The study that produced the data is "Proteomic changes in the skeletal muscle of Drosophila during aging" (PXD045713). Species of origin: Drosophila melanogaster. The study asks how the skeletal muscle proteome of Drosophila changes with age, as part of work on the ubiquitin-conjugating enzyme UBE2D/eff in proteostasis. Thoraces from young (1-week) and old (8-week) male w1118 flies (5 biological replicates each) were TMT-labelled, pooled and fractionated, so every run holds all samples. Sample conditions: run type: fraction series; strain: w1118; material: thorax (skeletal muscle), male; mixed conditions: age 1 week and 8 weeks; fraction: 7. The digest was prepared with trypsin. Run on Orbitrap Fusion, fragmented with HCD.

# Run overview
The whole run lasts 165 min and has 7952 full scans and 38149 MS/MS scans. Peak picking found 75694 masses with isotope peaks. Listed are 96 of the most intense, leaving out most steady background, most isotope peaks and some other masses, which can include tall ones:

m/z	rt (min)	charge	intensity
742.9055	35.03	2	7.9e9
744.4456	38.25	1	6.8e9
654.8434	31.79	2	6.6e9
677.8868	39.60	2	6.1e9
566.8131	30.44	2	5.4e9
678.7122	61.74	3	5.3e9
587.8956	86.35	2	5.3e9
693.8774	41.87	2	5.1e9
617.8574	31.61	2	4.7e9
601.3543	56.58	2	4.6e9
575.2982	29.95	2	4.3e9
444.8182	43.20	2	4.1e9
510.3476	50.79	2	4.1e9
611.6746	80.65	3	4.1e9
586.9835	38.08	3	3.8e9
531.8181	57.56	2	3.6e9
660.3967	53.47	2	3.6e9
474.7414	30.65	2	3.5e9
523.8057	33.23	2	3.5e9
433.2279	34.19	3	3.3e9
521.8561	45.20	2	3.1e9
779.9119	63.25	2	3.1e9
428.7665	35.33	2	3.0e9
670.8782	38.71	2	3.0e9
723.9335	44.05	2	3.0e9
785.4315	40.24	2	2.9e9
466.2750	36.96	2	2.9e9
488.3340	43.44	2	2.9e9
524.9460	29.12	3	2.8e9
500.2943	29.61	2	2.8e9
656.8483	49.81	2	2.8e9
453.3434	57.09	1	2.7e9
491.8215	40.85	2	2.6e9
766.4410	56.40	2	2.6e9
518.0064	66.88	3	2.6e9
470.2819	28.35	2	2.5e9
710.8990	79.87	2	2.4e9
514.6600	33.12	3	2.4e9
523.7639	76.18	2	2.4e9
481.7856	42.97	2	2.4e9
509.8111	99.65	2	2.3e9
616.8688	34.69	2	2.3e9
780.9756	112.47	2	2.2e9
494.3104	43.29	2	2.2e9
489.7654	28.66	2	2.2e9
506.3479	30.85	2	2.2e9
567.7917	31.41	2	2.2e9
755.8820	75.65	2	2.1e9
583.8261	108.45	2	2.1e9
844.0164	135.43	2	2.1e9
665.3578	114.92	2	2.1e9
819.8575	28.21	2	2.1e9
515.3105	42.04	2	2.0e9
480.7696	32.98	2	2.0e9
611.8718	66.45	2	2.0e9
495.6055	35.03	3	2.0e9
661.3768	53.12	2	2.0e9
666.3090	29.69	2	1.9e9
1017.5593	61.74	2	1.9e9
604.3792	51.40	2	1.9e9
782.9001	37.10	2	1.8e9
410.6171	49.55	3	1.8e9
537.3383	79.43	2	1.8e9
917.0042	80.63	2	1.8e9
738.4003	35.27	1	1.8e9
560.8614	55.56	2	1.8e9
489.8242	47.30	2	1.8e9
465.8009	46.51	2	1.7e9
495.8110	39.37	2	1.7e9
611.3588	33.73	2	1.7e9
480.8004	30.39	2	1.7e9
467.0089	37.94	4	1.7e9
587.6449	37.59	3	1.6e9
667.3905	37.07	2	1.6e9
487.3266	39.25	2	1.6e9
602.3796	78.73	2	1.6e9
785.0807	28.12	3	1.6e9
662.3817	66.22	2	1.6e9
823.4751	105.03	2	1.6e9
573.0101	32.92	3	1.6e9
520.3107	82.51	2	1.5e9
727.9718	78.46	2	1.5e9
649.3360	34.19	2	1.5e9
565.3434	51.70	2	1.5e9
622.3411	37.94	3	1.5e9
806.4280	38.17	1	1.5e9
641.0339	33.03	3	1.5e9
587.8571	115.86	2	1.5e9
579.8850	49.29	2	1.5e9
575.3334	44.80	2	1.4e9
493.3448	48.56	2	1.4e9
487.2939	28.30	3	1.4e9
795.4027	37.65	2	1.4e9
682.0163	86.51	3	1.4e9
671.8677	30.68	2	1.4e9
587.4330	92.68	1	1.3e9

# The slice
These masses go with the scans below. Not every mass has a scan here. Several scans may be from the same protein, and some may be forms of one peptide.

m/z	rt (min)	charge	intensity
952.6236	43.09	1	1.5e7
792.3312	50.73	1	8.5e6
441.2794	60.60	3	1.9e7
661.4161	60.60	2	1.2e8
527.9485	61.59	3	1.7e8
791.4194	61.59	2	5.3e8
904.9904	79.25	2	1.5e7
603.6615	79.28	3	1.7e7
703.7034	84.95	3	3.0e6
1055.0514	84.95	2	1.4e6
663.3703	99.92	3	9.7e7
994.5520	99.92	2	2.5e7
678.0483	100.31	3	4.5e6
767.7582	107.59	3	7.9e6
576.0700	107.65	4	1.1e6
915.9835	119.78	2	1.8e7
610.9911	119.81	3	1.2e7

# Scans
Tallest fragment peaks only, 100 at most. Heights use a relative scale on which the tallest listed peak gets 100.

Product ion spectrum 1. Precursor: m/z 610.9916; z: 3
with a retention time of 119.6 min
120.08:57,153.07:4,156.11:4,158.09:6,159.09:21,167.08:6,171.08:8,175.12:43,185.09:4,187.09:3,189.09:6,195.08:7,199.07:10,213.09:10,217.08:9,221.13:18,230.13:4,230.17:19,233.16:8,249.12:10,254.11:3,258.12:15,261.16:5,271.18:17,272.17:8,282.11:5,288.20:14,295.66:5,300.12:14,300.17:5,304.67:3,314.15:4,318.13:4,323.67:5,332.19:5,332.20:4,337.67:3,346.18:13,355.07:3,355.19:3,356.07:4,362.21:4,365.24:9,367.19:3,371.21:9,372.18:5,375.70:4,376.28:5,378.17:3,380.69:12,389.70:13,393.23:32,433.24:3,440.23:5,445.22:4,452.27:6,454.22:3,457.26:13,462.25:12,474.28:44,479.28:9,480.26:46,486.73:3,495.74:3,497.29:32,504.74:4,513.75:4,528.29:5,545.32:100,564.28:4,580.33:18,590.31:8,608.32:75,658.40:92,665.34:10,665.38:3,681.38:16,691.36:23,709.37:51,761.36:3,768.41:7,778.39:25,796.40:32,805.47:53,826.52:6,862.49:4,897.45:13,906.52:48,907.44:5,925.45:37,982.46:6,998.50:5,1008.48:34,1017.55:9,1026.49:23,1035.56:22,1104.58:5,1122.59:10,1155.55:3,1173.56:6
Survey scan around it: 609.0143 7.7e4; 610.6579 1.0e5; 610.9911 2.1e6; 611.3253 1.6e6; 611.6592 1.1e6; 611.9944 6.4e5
What each peak is: 120.08 imm(F); 158.09 y1-17; 159.09 imm(W); 171.08 internal TS-18; 175.12 y1; 189.09 internal TS; 199.07 internal SE-18; 217.08 internal SE; 221.13 internal TF-28; 230.13 internal AW-28; 230.17 tag ion; 233.16 internal FL-28; 249.12 internal TF; 258.12 internal AW; 261.16 internal FL; 271.18 y2-17; 272.17 internal WL-28; 288.20 y2; 300.12 internal TSE-18; 300.17 internal WL; 318.13 internal TSE; 332.20 internal FLA; 362.21 internal TFL; 365.24 a1; 371.21 internal LAW; 378.17 internal ETF; 393.23 b1; 433.24 internal TFLA; 452.27 a2; 457.26 y3-17; 462.25 b2-18; 474.28 y3; 480.26 b2; 528.29 y4-17; 545.32 y4; 580.33 a3; 590.31 b3-18; 608.32 b3; 658.40 y5; 681.38 a4; 691.36 b4-18; 709.37 b4; 768.41 a5; 778.39 b5-18; 796.40 b5; 805.47 y6; 897.45 a6; 906.52 y7; 907.44 b6-18; 925.45 b6; 998.50 a7; 1008.48 b7-18; 1017.55 y8-18; 1026.49 b7; 1035.56 y8; 1104.58 y9-18; 1122.59 y9; 1155.55 b8-18; 1173.56 b8
Peptide matches: {"(tmt)-YSQTSETFLAWLR": "99%"}

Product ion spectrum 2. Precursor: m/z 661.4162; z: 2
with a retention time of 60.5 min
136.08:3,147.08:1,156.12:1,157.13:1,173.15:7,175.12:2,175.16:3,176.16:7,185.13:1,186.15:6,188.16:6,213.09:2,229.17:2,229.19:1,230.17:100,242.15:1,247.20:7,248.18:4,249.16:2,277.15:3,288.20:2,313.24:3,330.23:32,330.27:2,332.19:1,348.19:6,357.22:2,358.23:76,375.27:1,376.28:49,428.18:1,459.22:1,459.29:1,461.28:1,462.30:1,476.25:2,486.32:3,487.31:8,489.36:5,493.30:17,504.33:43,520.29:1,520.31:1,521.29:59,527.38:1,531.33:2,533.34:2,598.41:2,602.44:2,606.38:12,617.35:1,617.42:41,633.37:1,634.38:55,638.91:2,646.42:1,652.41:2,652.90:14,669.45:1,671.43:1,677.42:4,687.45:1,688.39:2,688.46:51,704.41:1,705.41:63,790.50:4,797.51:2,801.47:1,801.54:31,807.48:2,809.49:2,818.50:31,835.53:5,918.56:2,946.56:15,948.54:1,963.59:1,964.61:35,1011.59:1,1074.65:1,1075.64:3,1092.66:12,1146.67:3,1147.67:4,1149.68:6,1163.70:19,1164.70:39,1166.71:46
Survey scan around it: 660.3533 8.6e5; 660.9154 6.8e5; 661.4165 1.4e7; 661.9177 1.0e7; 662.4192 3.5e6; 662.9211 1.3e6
What each peak is: 136.08 imm(Y); 157.13 internal LA-28; 185.13 internal LA; 230.17 tag ion; 242.15 internal LQ; 249.16 internal YL-28; 277.15 internal YL; 330.23 a1; 348.19 internal YLA; 358.23 b1; 376.28 y1; 461.28 internal YLAL; 486.32 y2-18; 487.31 y2-17; 493.30 a2; 504.33 y2; 521.29 b2; 606.38 a3; 617.35 b3-17; 617.42 y3; 634.38 b3; 652.41 parent-18^2; 652.90 parent-17^2; 671.43 y4-17; 677.42 a4; 688.39 b4-17; 688.46 y4; 705.41 b4; 790.50 a5; 801.47 b5-17; 801.54 y5; 818.50 b5; 918.56 a6; 946.56 b6; 964.61 y6
Peptide matches: {"(tmt)-QYLALQK(tmt)": "99%"}

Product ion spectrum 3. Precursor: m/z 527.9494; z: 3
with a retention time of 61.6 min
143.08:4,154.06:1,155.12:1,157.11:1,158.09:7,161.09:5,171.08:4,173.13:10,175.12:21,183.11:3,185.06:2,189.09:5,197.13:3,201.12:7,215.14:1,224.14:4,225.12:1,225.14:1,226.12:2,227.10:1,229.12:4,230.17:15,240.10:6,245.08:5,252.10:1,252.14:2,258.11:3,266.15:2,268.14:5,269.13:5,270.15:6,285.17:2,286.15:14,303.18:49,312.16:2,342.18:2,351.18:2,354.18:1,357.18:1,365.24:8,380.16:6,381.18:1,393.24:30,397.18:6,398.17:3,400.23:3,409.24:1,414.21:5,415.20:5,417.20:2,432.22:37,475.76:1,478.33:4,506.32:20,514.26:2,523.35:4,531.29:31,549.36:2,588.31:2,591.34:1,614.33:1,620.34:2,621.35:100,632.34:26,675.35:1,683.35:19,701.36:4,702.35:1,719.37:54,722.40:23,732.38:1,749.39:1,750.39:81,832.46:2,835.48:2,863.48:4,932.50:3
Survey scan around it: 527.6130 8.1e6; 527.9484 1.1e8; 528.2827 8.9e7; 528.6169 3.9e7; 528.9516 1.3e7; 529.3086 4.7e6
What each peak is: 157.11 y1-18; 158.09 y1-17; 161.09 internal ST-28; 171.08 internal ST-18; 173.13 internal IS-28; 175.12 y1; 183.11 internal IS-18; 189.09 internal ST; 201.12 internal IS; 229.12 internal LD; 230.17 tag ion; 240.10 internal EQ-18; 245.08 internal DE; 258.11 internal EQ; 266.15 y4^2; 285.17 y2-18; 286.15 y2-17; 303.18 y2; 351.18 y6-18^2; 357.18 internal VEQ; 365.24 a1; 393.24 b1; 414.21 y3-18; 415.20 y3-17; 417.20 internal STVE; 432.22 y3; 478.33 a2; 506.32 b2; 514.26 y4-17; 531.29 y4; 614.33 y5-18; 621.35 b3; 632.34 y5; 701.36 y6-18; 702.35 y6-17; 719.37 y6; 722.40 a4; 732.38 b4-18; 750.39 b4; 832.46 y7; 835.48 a5; 863.48 b5; 932.50 b6-18
Peptide matches: {"(tmt)-YLDEISTVEQR": "99%"}

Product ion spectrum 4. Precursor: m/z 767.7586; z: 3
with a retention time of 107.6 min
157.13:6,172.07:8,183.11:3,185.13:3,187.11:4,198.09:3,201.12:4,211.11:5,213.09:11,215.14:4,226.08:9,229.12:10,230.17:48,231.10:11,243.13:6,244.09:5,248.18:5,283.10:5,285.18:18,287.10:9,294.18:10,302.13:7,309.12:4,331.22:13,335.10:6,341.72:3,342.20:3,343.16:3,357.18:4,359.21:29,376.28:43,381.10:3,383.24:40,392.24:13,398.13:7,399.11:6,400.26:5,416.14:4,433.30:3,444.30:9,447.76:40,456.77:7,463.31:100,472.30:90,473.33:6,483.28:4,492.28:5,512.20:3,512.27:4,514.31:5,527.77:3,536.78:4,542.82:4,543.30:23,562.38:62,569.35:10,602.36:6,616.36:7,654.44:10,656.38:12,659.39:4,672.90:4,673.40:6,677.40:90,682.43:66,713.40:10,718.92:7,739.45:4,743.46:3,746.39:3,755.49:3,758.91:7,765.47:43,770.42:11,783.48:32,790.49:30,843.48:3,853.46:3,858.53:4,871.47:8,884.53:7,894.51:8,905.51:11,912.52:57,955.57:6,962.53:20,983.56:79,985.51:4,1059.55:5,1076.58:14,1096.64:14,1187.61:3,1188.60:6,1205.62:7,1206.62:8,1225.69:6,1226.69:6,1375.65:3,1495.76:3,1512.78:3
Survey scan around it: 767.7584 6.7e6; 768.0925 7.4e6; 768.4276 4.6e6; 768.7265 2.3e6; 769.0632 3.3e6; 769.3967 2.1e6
What each peak is: 157.13 internal AI-28; 172.07 internal NG; 185.13 internal AI; 187.11 internal VS; 201.12 internal DI-28; 213.09 internal TE-18; 215.14 internal LT; 226.08 internal EN-18; 229.12 internal DI; 230.17 tag ion; 231.10 internal TE; 243.13 internal IE; 244.09 internal EN; 287.10 internal NGD; 302.13 internal TEA; 331.22 a1; 357.18 internal IEN; 359.21 b1; 376.28 y1; 416.14 internal ENGD; 444.30 a2; 463.31 y2; 472.30 b2; 512.27 internal PLTEA; 562.38 y3; 569.35 b3; 654.44 a4; 659.39 y4-18; 677.40 y4; 682.43 b4; 755.49 a5; 765.47 b5-18; 783.48 b5; 790.49 y5; 884.53 a6; 894.51 b6-18; 905.51 y6; 912.52 b6; 955.57 a7; 962.53 y7; 983.56 b7; 1059.55 y8-17; 1076.58 y8; 1096.64 b8; 1187.61 y9-18; 1188.60 y9-17; 1205.62 y9; 1206.62 y9 iso1; 1225.69 b9; 1226.69 b9 iso1
Peptide matches: {"(tmt)-ELPLTEAIENGDIDVSK(tmt)": "99%"}

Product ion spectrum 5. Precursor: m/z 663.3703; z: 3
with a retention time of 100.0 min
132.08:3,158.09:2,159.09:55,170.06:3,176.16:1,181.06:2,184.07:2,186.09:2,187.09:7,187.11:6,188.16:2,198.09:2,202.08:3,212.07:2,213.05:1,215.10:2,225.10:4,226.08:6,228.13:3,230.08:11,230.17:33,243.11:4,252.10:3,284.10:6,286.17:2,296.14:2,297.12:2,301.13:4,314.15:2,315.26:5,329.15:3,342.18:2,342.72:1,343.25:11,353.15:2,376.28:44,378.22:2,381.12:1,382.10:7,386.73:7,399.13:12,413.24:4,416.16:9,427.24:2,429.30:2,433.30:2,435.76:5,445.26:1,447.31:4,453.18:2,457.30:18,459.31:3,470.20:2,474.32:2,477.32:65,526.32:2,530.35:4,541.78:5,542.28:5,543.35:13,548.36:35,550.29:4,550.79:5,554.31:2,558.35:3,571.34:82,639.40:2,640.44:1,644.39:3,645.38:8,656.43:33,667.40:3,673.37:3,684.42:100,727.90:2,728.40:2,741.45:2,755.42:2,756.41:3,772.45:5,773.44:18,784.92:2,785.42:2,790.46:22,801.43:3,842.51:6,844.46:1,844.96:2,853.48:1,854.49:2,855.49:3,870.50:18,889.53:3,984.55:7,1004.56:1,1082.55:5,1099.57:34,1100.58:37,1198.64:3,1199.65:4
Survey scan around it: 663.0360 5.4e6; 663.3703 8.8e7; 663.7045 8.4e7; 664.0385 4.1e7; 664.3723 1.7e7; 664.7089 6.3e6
What each peak is: 158.09 internal NA-28; 159.09 imm(W); 186.09 internal NA; 187.11 internal DV-28; 202.08 internal ND-28; 215.10 internal DV; 228.13 internal NL; 230.08 internal ND; 230.17 tag ion; 243.11 internal QN; 301.13 internal WN; 314.15 internal QNA; 315.26 a1; 329.15 internal NDV; 342.18 internal NNL; 343.25 b1; 376.28 y1; 386.73 y5-18^2; 416.16 internal WND; 429.30 a2; 457.30 b2; 459.31 y2-18; 477.32 y2; 530.35 y3-18; 543.35 a3; 548.36 y3; 554.31 b3-17; 571.34 b3; 644.39 y4-18; 645.38 y4-17; 656.43 a4; 667.40 b4-17; 684.42 b4; 772.45 y5-18; 773.44 y5-17; 790.46 y5; 842.51 a5; 853.48 b5-17; 870.50 b5; 889.53 y6; 984.55 b6; 1004.56 y7; 1082.55 b7-17; 1099.57 b7; 1100.58 b7 iso1; 1198.64 b8; 1199.65 b8 iso1
Peptide matches: {"(tmt)-LNNLWNDVQNATK(tmt)": "99%"}

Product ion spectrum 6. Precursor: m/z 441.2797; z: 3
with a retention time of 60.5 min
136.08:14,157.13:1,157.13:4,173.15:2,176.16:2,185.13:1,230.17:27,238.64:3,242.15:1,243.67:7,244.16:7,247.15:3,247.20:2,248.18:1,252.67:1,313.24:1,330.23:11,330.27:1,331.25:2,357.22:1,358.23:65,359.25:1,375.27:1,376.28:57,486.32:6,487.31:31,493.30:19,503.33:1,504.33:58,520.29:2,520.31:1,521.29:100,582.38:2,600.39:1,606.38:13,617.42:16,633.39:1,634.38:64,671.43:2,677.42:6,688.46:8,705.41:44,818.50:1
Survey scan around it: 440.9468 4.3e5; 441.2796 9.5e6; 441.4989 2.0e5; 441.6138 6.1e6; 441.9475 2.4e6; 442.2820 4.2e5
The same neutral mass as scan 2, at another charge and at about the same time. Shared peaks include scan 2's b2, b3, b4, b5, y1, y2, y3 and y4.
What each peak is: 136.08 imm(Y); 157.13 internal LA-28; 185.13 internal LA; 230.17 tag ion; 242.15 internal LQ; 244.16 y2-17^2; 252.67 y2^2; 330.23 a1; 358.23 b1; 359.25 y1-17; 376.28 y1; 486.32 y2-18; 487.31 y2-17; 493.30 a2; 504.33 y2; 521.29 b2; 600.39 y3-17; 606.38 a3; 617.42 y3; 634.38 b3; 671.43 y4-17; 677.42 a4; 688.46 y4; 705.41 b4; 818.50 b5
Peptide matches: {"(tmt)-QYLALQK(tmt)": "99%"}

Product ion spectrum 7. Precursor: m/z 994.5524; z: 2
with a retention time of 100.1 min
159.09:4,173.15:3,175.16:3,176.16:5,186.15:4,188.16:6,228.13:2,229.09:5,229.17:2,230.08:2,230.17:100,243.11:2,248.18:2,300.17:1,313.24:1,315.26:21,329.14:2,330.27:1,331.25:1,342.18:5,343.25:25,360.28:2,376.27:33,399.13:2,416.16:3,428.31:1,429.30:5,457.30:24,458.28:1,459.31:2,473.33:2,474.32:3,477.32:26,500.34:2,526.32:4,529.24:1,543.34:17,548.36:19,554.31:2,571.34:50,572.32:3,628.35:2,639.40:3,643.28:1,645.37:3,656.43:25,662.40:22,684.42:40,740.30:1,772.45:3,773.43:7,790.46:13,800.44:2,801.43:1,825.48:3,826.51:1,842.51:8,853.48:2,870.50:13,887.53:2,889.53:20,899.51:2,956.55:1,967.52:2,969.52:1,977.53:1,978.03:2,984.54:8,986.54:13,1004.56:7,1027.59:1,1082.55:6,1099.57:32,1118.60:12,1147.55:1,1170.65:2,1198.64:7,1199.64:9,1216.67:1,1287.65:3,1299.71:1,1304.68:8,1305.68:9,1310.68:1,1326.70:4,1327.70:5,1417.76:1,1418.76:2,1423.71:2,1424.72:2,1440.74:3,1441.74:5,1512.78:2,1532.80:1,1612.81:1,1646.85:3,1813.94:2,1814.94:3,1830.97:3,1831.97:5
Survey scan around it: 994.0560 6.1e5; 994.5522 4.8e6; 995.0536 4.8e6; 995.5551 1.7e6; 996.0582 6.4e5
Same neutral mass as scan 5, in a different charge state and at about the same time. The peaks in common include that scan's b7, b8, y1, y2, y3, y5, y6 and y7.
What each peak is: 159.09 imm(W); 228.13 internal NL; 229.09 internal NN; 230.08 internal ND; 230.17 tag ion; 243.11 internal QN; 300.17 internal LW; 315.26 a1; 329.14 internal NDV; 342.18 internal NNL; 343.25 b1; 376.27 y1; 416.16 internal WND; 429.30 a2; 457.30 b2; 459.31 y2-18; 477.32 y2; 529.24 internal LWND; 543.34 a3; 548.36 y3; 554.31 b3-17; 571.34 b3; 645.37 y4-17; 656.43 a4; 662.40 y4; 684.42 b4; 772.45 y5-18; 773.43 y5-17; 790.46 y5; 842.51 a5; 853.48 b5-17; 870.50 b5; 889.53 y6; 956.55 a6; 967.52 b6-17; 984.54 b6; 986.54 y7-18; 1004.56 y7; 1082.55 b7-17; 1099.57 b7; 1118.60 y8; 1170.65 a8; 1198.64 b8; 1199.64 b8 iso1; 1287.65 y9-17; 1304.68 y9; 1305.68 y9 iso1; 1326.70 b9; 1327.70 b9 iso1; 1417.76 y10; 1418.76 y10 iso1; 1423.71 b10-17; 1424.72 b10-17 iso1; 1440.74 b10; 1441.74 b10 iso1; 1612.81 b12
Peptide matches: {"(tmt)-LNNLWNDVQNATK(tmt)": "99%"}

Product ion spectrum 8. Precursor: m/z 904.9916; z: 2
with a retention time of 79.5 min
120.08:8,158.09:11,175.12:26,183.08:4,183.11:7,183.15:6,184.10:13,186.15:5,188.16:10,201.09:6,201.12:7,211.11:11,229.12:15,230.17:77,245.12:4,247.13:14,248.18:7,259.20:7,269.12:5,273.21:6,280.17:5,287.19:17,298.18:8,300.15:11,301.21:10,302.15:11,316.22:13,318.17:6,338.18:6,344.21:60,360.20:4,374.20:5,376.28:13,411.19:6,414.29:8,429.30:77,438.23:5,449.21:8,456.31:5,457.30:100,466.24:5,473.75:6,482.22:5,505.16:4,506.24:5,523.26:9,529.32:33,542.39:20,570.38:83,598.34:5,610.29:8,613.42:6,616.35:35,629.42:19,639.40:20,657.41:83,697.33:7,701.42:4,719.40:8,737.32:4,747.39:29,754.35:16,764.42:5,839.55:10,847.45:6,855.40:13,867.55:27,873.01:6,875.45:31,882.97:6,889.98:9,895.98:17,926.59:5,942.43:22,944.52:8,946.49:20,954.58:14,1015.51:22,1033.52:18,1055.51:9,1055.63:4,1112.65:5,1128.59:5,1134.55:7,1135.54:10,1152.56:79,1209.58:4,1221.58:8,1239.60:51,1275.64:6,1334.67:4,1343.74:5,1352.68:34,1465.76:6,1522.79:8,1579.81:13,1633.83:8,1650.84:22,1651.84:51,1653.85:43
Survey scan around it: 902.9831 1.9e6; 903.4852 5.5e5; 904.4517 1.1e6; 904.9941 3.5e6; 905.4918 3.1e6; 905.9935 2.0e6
What each peak is: 120.08 imm(F); 158.09 y1-17; 175.12 y1; 183.11 internal LS-18; 201.12 internal LS; 230.17 tag ion; 245.12 y2-17; 259.20 a1; 280.17 internal LSP-18; 287.19 b1; 298.18 internal LSP; 302.15 y3-17; 316.22 a2; 344.21 b2; 429.30 a3; 449.21 y4-17; 457.30 b3; 466.24 y4; 506.24 y5-17; 523.26 y5; 542.39 a4; 570.38 b4; 610.29 y6; 629.42 a5; 639.40 b5-18; 657.41 b5; 697.33 y7; 737.32 y8-17; 754.35 y8; 839.55 a7; 855.40 y9; 867.55 b7; 895.98 parent-18^2; 926.59 a8; 942.43 y10; 954.58 b8; 1055.51 y11; 1055.63 b9; 1112.65 b10; 1134.55 y12-18; 1135.54 y12-17; 1152.56 y12; 1221.58 y13-18; 1239.60 y13; 1334.67 y14-18; 1343.74 b13; 1352.68 y14; 1465.76 y15; 1522.79 y16
Peptide matches: {"(tmt)-GGILSPLSTGSSGFGSR": "99%"}

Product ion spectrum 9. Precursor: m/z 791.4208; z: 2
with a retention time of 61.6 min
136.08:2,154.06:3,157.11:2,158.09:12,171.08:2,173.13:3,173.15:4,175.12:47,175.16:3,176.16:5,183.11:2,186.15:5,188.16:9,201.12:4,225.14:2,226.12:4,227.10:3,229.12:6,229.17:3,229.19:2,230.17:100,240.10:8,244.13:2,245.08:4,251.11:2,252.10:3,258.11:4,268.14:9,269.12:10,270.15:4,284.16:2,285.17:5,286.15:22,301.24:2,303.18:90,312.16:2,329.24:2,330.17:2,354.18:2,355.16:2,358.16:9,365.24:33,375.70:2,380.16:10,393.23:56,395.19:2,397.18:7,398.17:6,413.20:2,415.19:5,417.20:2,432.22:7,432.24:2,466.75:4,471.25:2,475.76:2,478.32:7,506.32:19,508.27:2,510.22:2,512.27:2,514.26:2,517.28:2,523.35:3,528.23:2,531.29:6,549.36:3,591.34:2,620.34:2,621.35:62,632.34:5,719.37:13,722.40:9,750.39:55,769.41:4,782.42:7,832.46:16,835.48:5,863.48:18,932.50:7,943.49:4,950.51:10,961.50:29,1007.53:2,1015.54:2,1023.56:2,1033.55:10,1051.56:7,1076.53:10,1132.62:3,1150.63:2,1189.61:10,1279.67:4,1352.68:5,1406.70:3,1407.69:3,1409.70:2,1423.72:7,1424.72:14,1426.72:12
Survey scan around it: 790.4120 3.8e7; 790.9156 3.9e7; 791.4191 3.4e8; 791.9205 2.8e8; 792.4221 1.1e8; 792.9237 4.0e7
Same neutral mass as scan 3, at another charge and at about the same time. Shared peaks include scan 3's b5, y1, y2, y3, y4, y5, y6 and y7.
What each peak is: 136.08 imm(Y); 157.11 y1-18; 158.09 y1-17; 173.13 internal IS-28; 175.12 y1; 183.11 internal IS-18; 201.12 internal IS; 229.12 internal LD; 230.17 tag ion; 240.10 internal EQ-18; 245.08 internal DE; 258.11 internal EQ; 285.17 y2-18; 286.15 y2-17; 303.18 y2; 312.16 internal EIS-18; 330.17 internal EIS; 358.16 internal LDE; 365.24 a1; 393.23 b1; 415.19 y3-17; 417.20 internal STVE; 432.22 y3; 471.25 internal LDEI; 478.32 a2; 506.32 b2; 514.26 y4-17; 531.29 y4; 621.35 b3; 632.34 y5; 719.37 y6; 722.40 a4; 750.39 b4; 782.42 parent-18^2; 832.46 y7; 835.48 a5; 863.48 b5; 932.50 b6-18; 943.49 y8-18; 950.51 b6; 961.50 y8; 1023.56 a7; 1033.55 b7-18; 1051.56 b7; 1076.53 y9; 1132.62 b8-18; 1150.63 b8; 1189.61 y10; 1279.67 b9
Peptide matches: {"(tmt)-YLDEISTVEQR": "99%"}

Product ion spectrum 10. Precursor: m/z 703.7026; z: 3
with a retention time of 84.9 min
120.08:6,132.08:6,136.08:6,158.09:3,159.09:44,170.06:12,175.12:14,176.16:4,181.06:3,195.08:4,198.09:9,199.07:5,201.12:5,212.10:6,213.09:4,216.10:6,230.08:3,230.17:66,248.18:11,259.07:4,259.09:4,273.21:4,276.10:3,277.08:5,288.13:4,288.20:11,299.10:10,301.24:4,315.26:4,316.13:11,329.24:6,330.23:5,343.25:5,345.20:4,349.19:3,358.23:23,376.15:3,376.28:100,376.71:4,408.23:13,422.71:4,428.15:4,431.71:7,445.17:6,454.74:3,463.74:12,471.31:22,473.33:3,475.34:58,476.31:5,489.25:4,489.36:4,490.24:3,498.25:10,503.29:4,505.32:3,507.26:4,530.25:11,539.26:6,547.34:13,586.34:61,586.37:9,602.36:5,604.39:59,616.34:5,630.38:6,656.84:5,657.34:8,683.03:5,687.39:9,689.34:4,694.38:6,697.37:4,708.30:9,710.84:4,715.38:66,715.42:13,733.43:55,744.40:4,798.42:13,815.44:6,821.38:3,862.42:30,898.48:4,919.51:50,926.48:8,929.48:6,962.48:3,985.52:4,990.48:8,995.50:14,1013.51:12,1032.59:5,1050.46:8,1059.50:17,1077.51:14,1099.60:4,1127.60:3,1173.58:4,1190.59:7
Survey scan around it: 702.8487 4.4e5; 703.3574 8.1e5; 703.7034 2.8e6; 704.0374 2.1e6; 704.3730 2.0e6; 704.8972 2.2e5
What each peak is: 159.09 imm(W); 201.12 internal SI; 230.17 tag ion; 259.07 internal EM(ox)-18; 259.09 internal EE; 276.10 internal M(ox)Q; 277.08 internal EM(ox); 288.13 internal WE-28; 316.13 internal WE; 330.23 a1; 358.23 b1; 376.28 y1; 445.17 internal WEE; 471.31 b2; 475.34 y2; 586.34 b3; 586.37 y3-18; 604.39 y3; 687.39 a4; 697.37 b4-18; 715.38 b4; 715.42 y4-18; 733.43 y4; 798.42 b5-64; 862.42 b5; 919.51 y5; 926.48 b6-64; 962.48 a6; 990.48 b6; 1013.51 b7-64; 1032.59 y6; 1059.50 b7-18; 1077.51 b7; 1190.59 b8
Peptide matches: {"(tmt)-QLDEM(ox)QSIWEEVK(tmt)": "99%"}

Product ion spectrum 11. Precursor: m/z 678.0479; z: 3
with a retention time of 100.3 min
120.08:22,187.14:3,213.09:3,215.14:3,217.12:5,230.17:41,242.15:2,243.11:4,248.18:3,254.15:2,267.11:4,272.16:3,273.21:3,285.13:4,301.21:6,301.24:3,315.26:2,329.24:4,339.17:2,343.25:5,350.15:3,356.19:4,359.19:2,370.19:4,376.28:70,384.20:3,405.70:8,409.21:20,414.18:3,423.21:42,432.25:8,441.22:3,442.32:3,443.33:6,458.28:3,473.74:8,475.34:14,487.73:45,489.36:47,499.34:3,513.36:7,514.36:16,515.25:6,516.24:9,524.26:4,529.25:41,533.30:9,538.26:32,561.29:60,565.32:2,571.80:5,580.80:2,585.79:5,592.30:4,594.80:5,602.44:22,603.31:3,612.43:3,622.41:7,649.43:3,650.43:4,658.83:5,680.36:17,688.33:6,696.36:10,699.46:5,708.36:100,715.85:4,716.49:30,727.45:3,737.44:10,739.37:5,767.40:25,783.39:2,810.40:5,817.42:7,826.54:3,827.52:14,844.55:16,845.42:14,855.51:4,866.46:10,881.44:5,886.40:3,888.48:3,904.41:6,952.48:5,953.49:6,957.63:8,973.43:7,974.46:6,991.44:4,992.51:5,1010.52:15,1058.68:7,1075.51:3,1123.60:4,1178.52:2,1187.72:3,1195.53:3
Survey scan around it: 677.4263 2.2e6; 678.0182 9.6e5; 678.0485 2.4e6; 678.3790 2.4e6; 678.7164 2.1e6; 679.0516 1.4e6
What each peak is: 120.08 imm(F); 187.14 internal TL-28; 215.14 internal TL; 230.17 tag ion; 242.15 internal LQ; 243.11 internal QN; 267.11 internal HE; 273.21 a1; 285.13 internal FH; 301.21 b1; 356.19 internal LQN; 376.28 y1; 414.18 internal EFH; 423.21 b5^2; 432.25 b2; 487.73 b6^2; 489.36 y2; 529.25 b7-18^2; 533.30 a3; 538.26 b7^2; 561.29 b3; 585.79 b8-18^2; 594.80 b8^2; 602.44 y3; 658.83 b9^2; 680.36 a4; 699.46 y4-17; 708.36 b4; 715.85 b10^2; 716.49 y4; 817.42 a5; 827.52 y5-17; 844.55 y5; 845.42 b5; 866.46 y12^2; 957.63 y6; 974.46 b6; 1058.68 y7; 1075.51 b7; 1187.72 y8
Peptide matches: {"(tmt)-AMEFHETLQNLLK(tmt)": "99%"}

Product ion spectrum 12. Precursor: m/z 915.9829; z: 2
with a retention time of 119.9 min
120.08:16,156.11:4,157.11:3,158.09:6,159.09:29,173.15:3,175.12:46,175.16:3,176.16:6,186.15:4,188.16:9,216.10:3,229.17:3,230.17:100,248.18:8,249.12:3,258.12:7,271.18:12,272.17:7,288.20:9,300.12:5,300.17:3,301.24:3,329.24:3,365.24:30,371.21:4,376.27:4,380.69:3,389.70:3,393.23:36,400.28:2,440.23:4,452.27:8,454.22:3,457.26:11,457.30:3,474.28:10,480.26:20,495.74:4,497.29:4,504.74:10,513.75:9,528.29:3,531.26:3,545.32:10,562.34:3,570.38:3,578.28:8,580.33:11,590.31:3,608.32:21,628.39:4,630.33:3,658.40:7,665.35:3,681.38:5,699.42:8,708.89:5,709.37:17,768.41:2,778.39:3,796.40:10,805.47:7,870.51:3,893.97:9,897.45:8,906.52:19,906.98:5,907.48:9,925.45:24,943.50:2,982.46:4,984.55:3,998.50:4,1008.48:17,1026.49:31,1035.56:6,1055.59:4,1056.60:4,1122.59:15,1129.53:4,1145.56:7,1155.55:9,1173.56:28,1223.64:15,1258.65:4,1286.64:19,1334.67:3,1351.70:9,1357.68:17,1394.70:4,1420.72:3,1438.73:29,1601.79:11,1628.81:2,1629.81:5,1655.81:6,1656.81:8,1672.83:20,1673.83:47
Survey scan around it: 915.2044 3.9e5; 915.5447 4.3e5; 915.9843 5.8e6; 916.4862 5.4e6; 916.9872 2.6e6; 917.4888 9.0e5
Same neutral mass as scan 1, in a different charge state and at about the same time. Shared peaks include that scan's y2, y3, y4, y5, y6, y7, y8 and y9.
What each peak is: 120.08 imm(F); 157.11 y1-18; 158.09 y1-17; 159.09 imm(W); 175.12 y1; 216.10 internal SQ; 230.17 tag ion; 249.12 internal TF; 258.12 internal AW; 271.18 y2-17; 272.17 internal WL-28; 288.20 y2; 300.17 internal WL; 365.24 a1; 371.21 internal LAW; 393.23 b1; 452.27 a2; 457.26 y3-17; 474.28 y3; 480.26 b2; 528.29 y4-17; 545.32 y4; 580.33 a3; 590.31 b3-18; 608.32 b3; 658.40 y5; 681.38 a4; 709.37 b4; 768.41 a5; 778.39 b5-18; 796.40 b5; 805.47 y6; 897.45 a6; 906.52 y7; 906.98 parent-18^2; 907.48 parent-17^2; 925.45 b6; 998.50 a7; 1008.48 b7-18; 1026.49 b7; 1035.56 y8; 1122.59 y9; 1145.56 a8; 1155.55 b8-18; 1173.56 b8; 1223.64 y10; 1258.65 a9; 1286.64 b9; 1334.67 y11-17; 1351.70 y11; 1357.68 b10; 1420.72 y12-18; 1438.73 y12
Peptide matches: {"(tmt)-YSQTSETFLAWLR": "99%"}

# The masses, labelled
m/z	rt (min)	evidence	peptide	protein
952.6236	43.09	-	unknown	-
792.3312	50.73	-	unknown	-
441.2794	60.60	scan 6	(tmt)-QYLALQK(tmt)	shot
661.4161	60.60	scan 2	(tmt)-QYLALQK(tmt)	shot
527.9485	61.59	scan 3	(tmt)-YLDEISTVEQR	shot
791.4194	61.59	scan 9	(tmt)-YLDEISTVEQR	shot
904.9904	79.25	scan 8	(tmt)-GGILSPLSTGSSGFGSR	shot
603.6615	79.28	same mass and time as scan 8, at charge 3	(tmt)-GGILSPLSTGSSGFGSR	shot
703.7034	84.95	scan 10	(tmt)-QLDEM(ox)QSIWEEVK(tmt)	shot
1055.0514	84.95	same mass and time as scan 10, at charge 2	(tmt)-QLDEM(ox)QSIWEEVK(tmt)	shot
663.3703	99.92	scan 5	(tmt)-LNNLWNDVQNATK(tmt)	shot
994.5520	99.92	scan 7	(tmt)-LNNLWNDVQNATK(tmt)	shot
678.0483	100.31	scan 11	(tmt)-AMEFHETLQNLLK(tmt)	shot
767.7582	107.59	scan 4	(tmt)-ELPLTEAIENGDIDVSK(tmt)	shot
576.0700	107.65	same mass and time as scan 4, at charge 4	(tmt)-ELPLTEAIENGDIDVSK(tmt)	shot
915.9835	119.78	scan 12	(tmt)-YSQTSETFLAWLR	shot
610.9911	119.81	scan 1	(tmt)-YSQTSETFLAWLR	shot

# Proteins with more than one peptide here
- Scans 1, 2, 3, 4, 5, 6, 7, 8, 9, 10, 11 and 12: 8 peptides of Short stop, isoform H (shot, A1Z9J3). These scans cover residues 4564-4580, 5419-5429, 5627-5643, 5988-5994, 6119-6131, 7286-7298, 7420-7432 and 8048-8060 of its 8805 residues.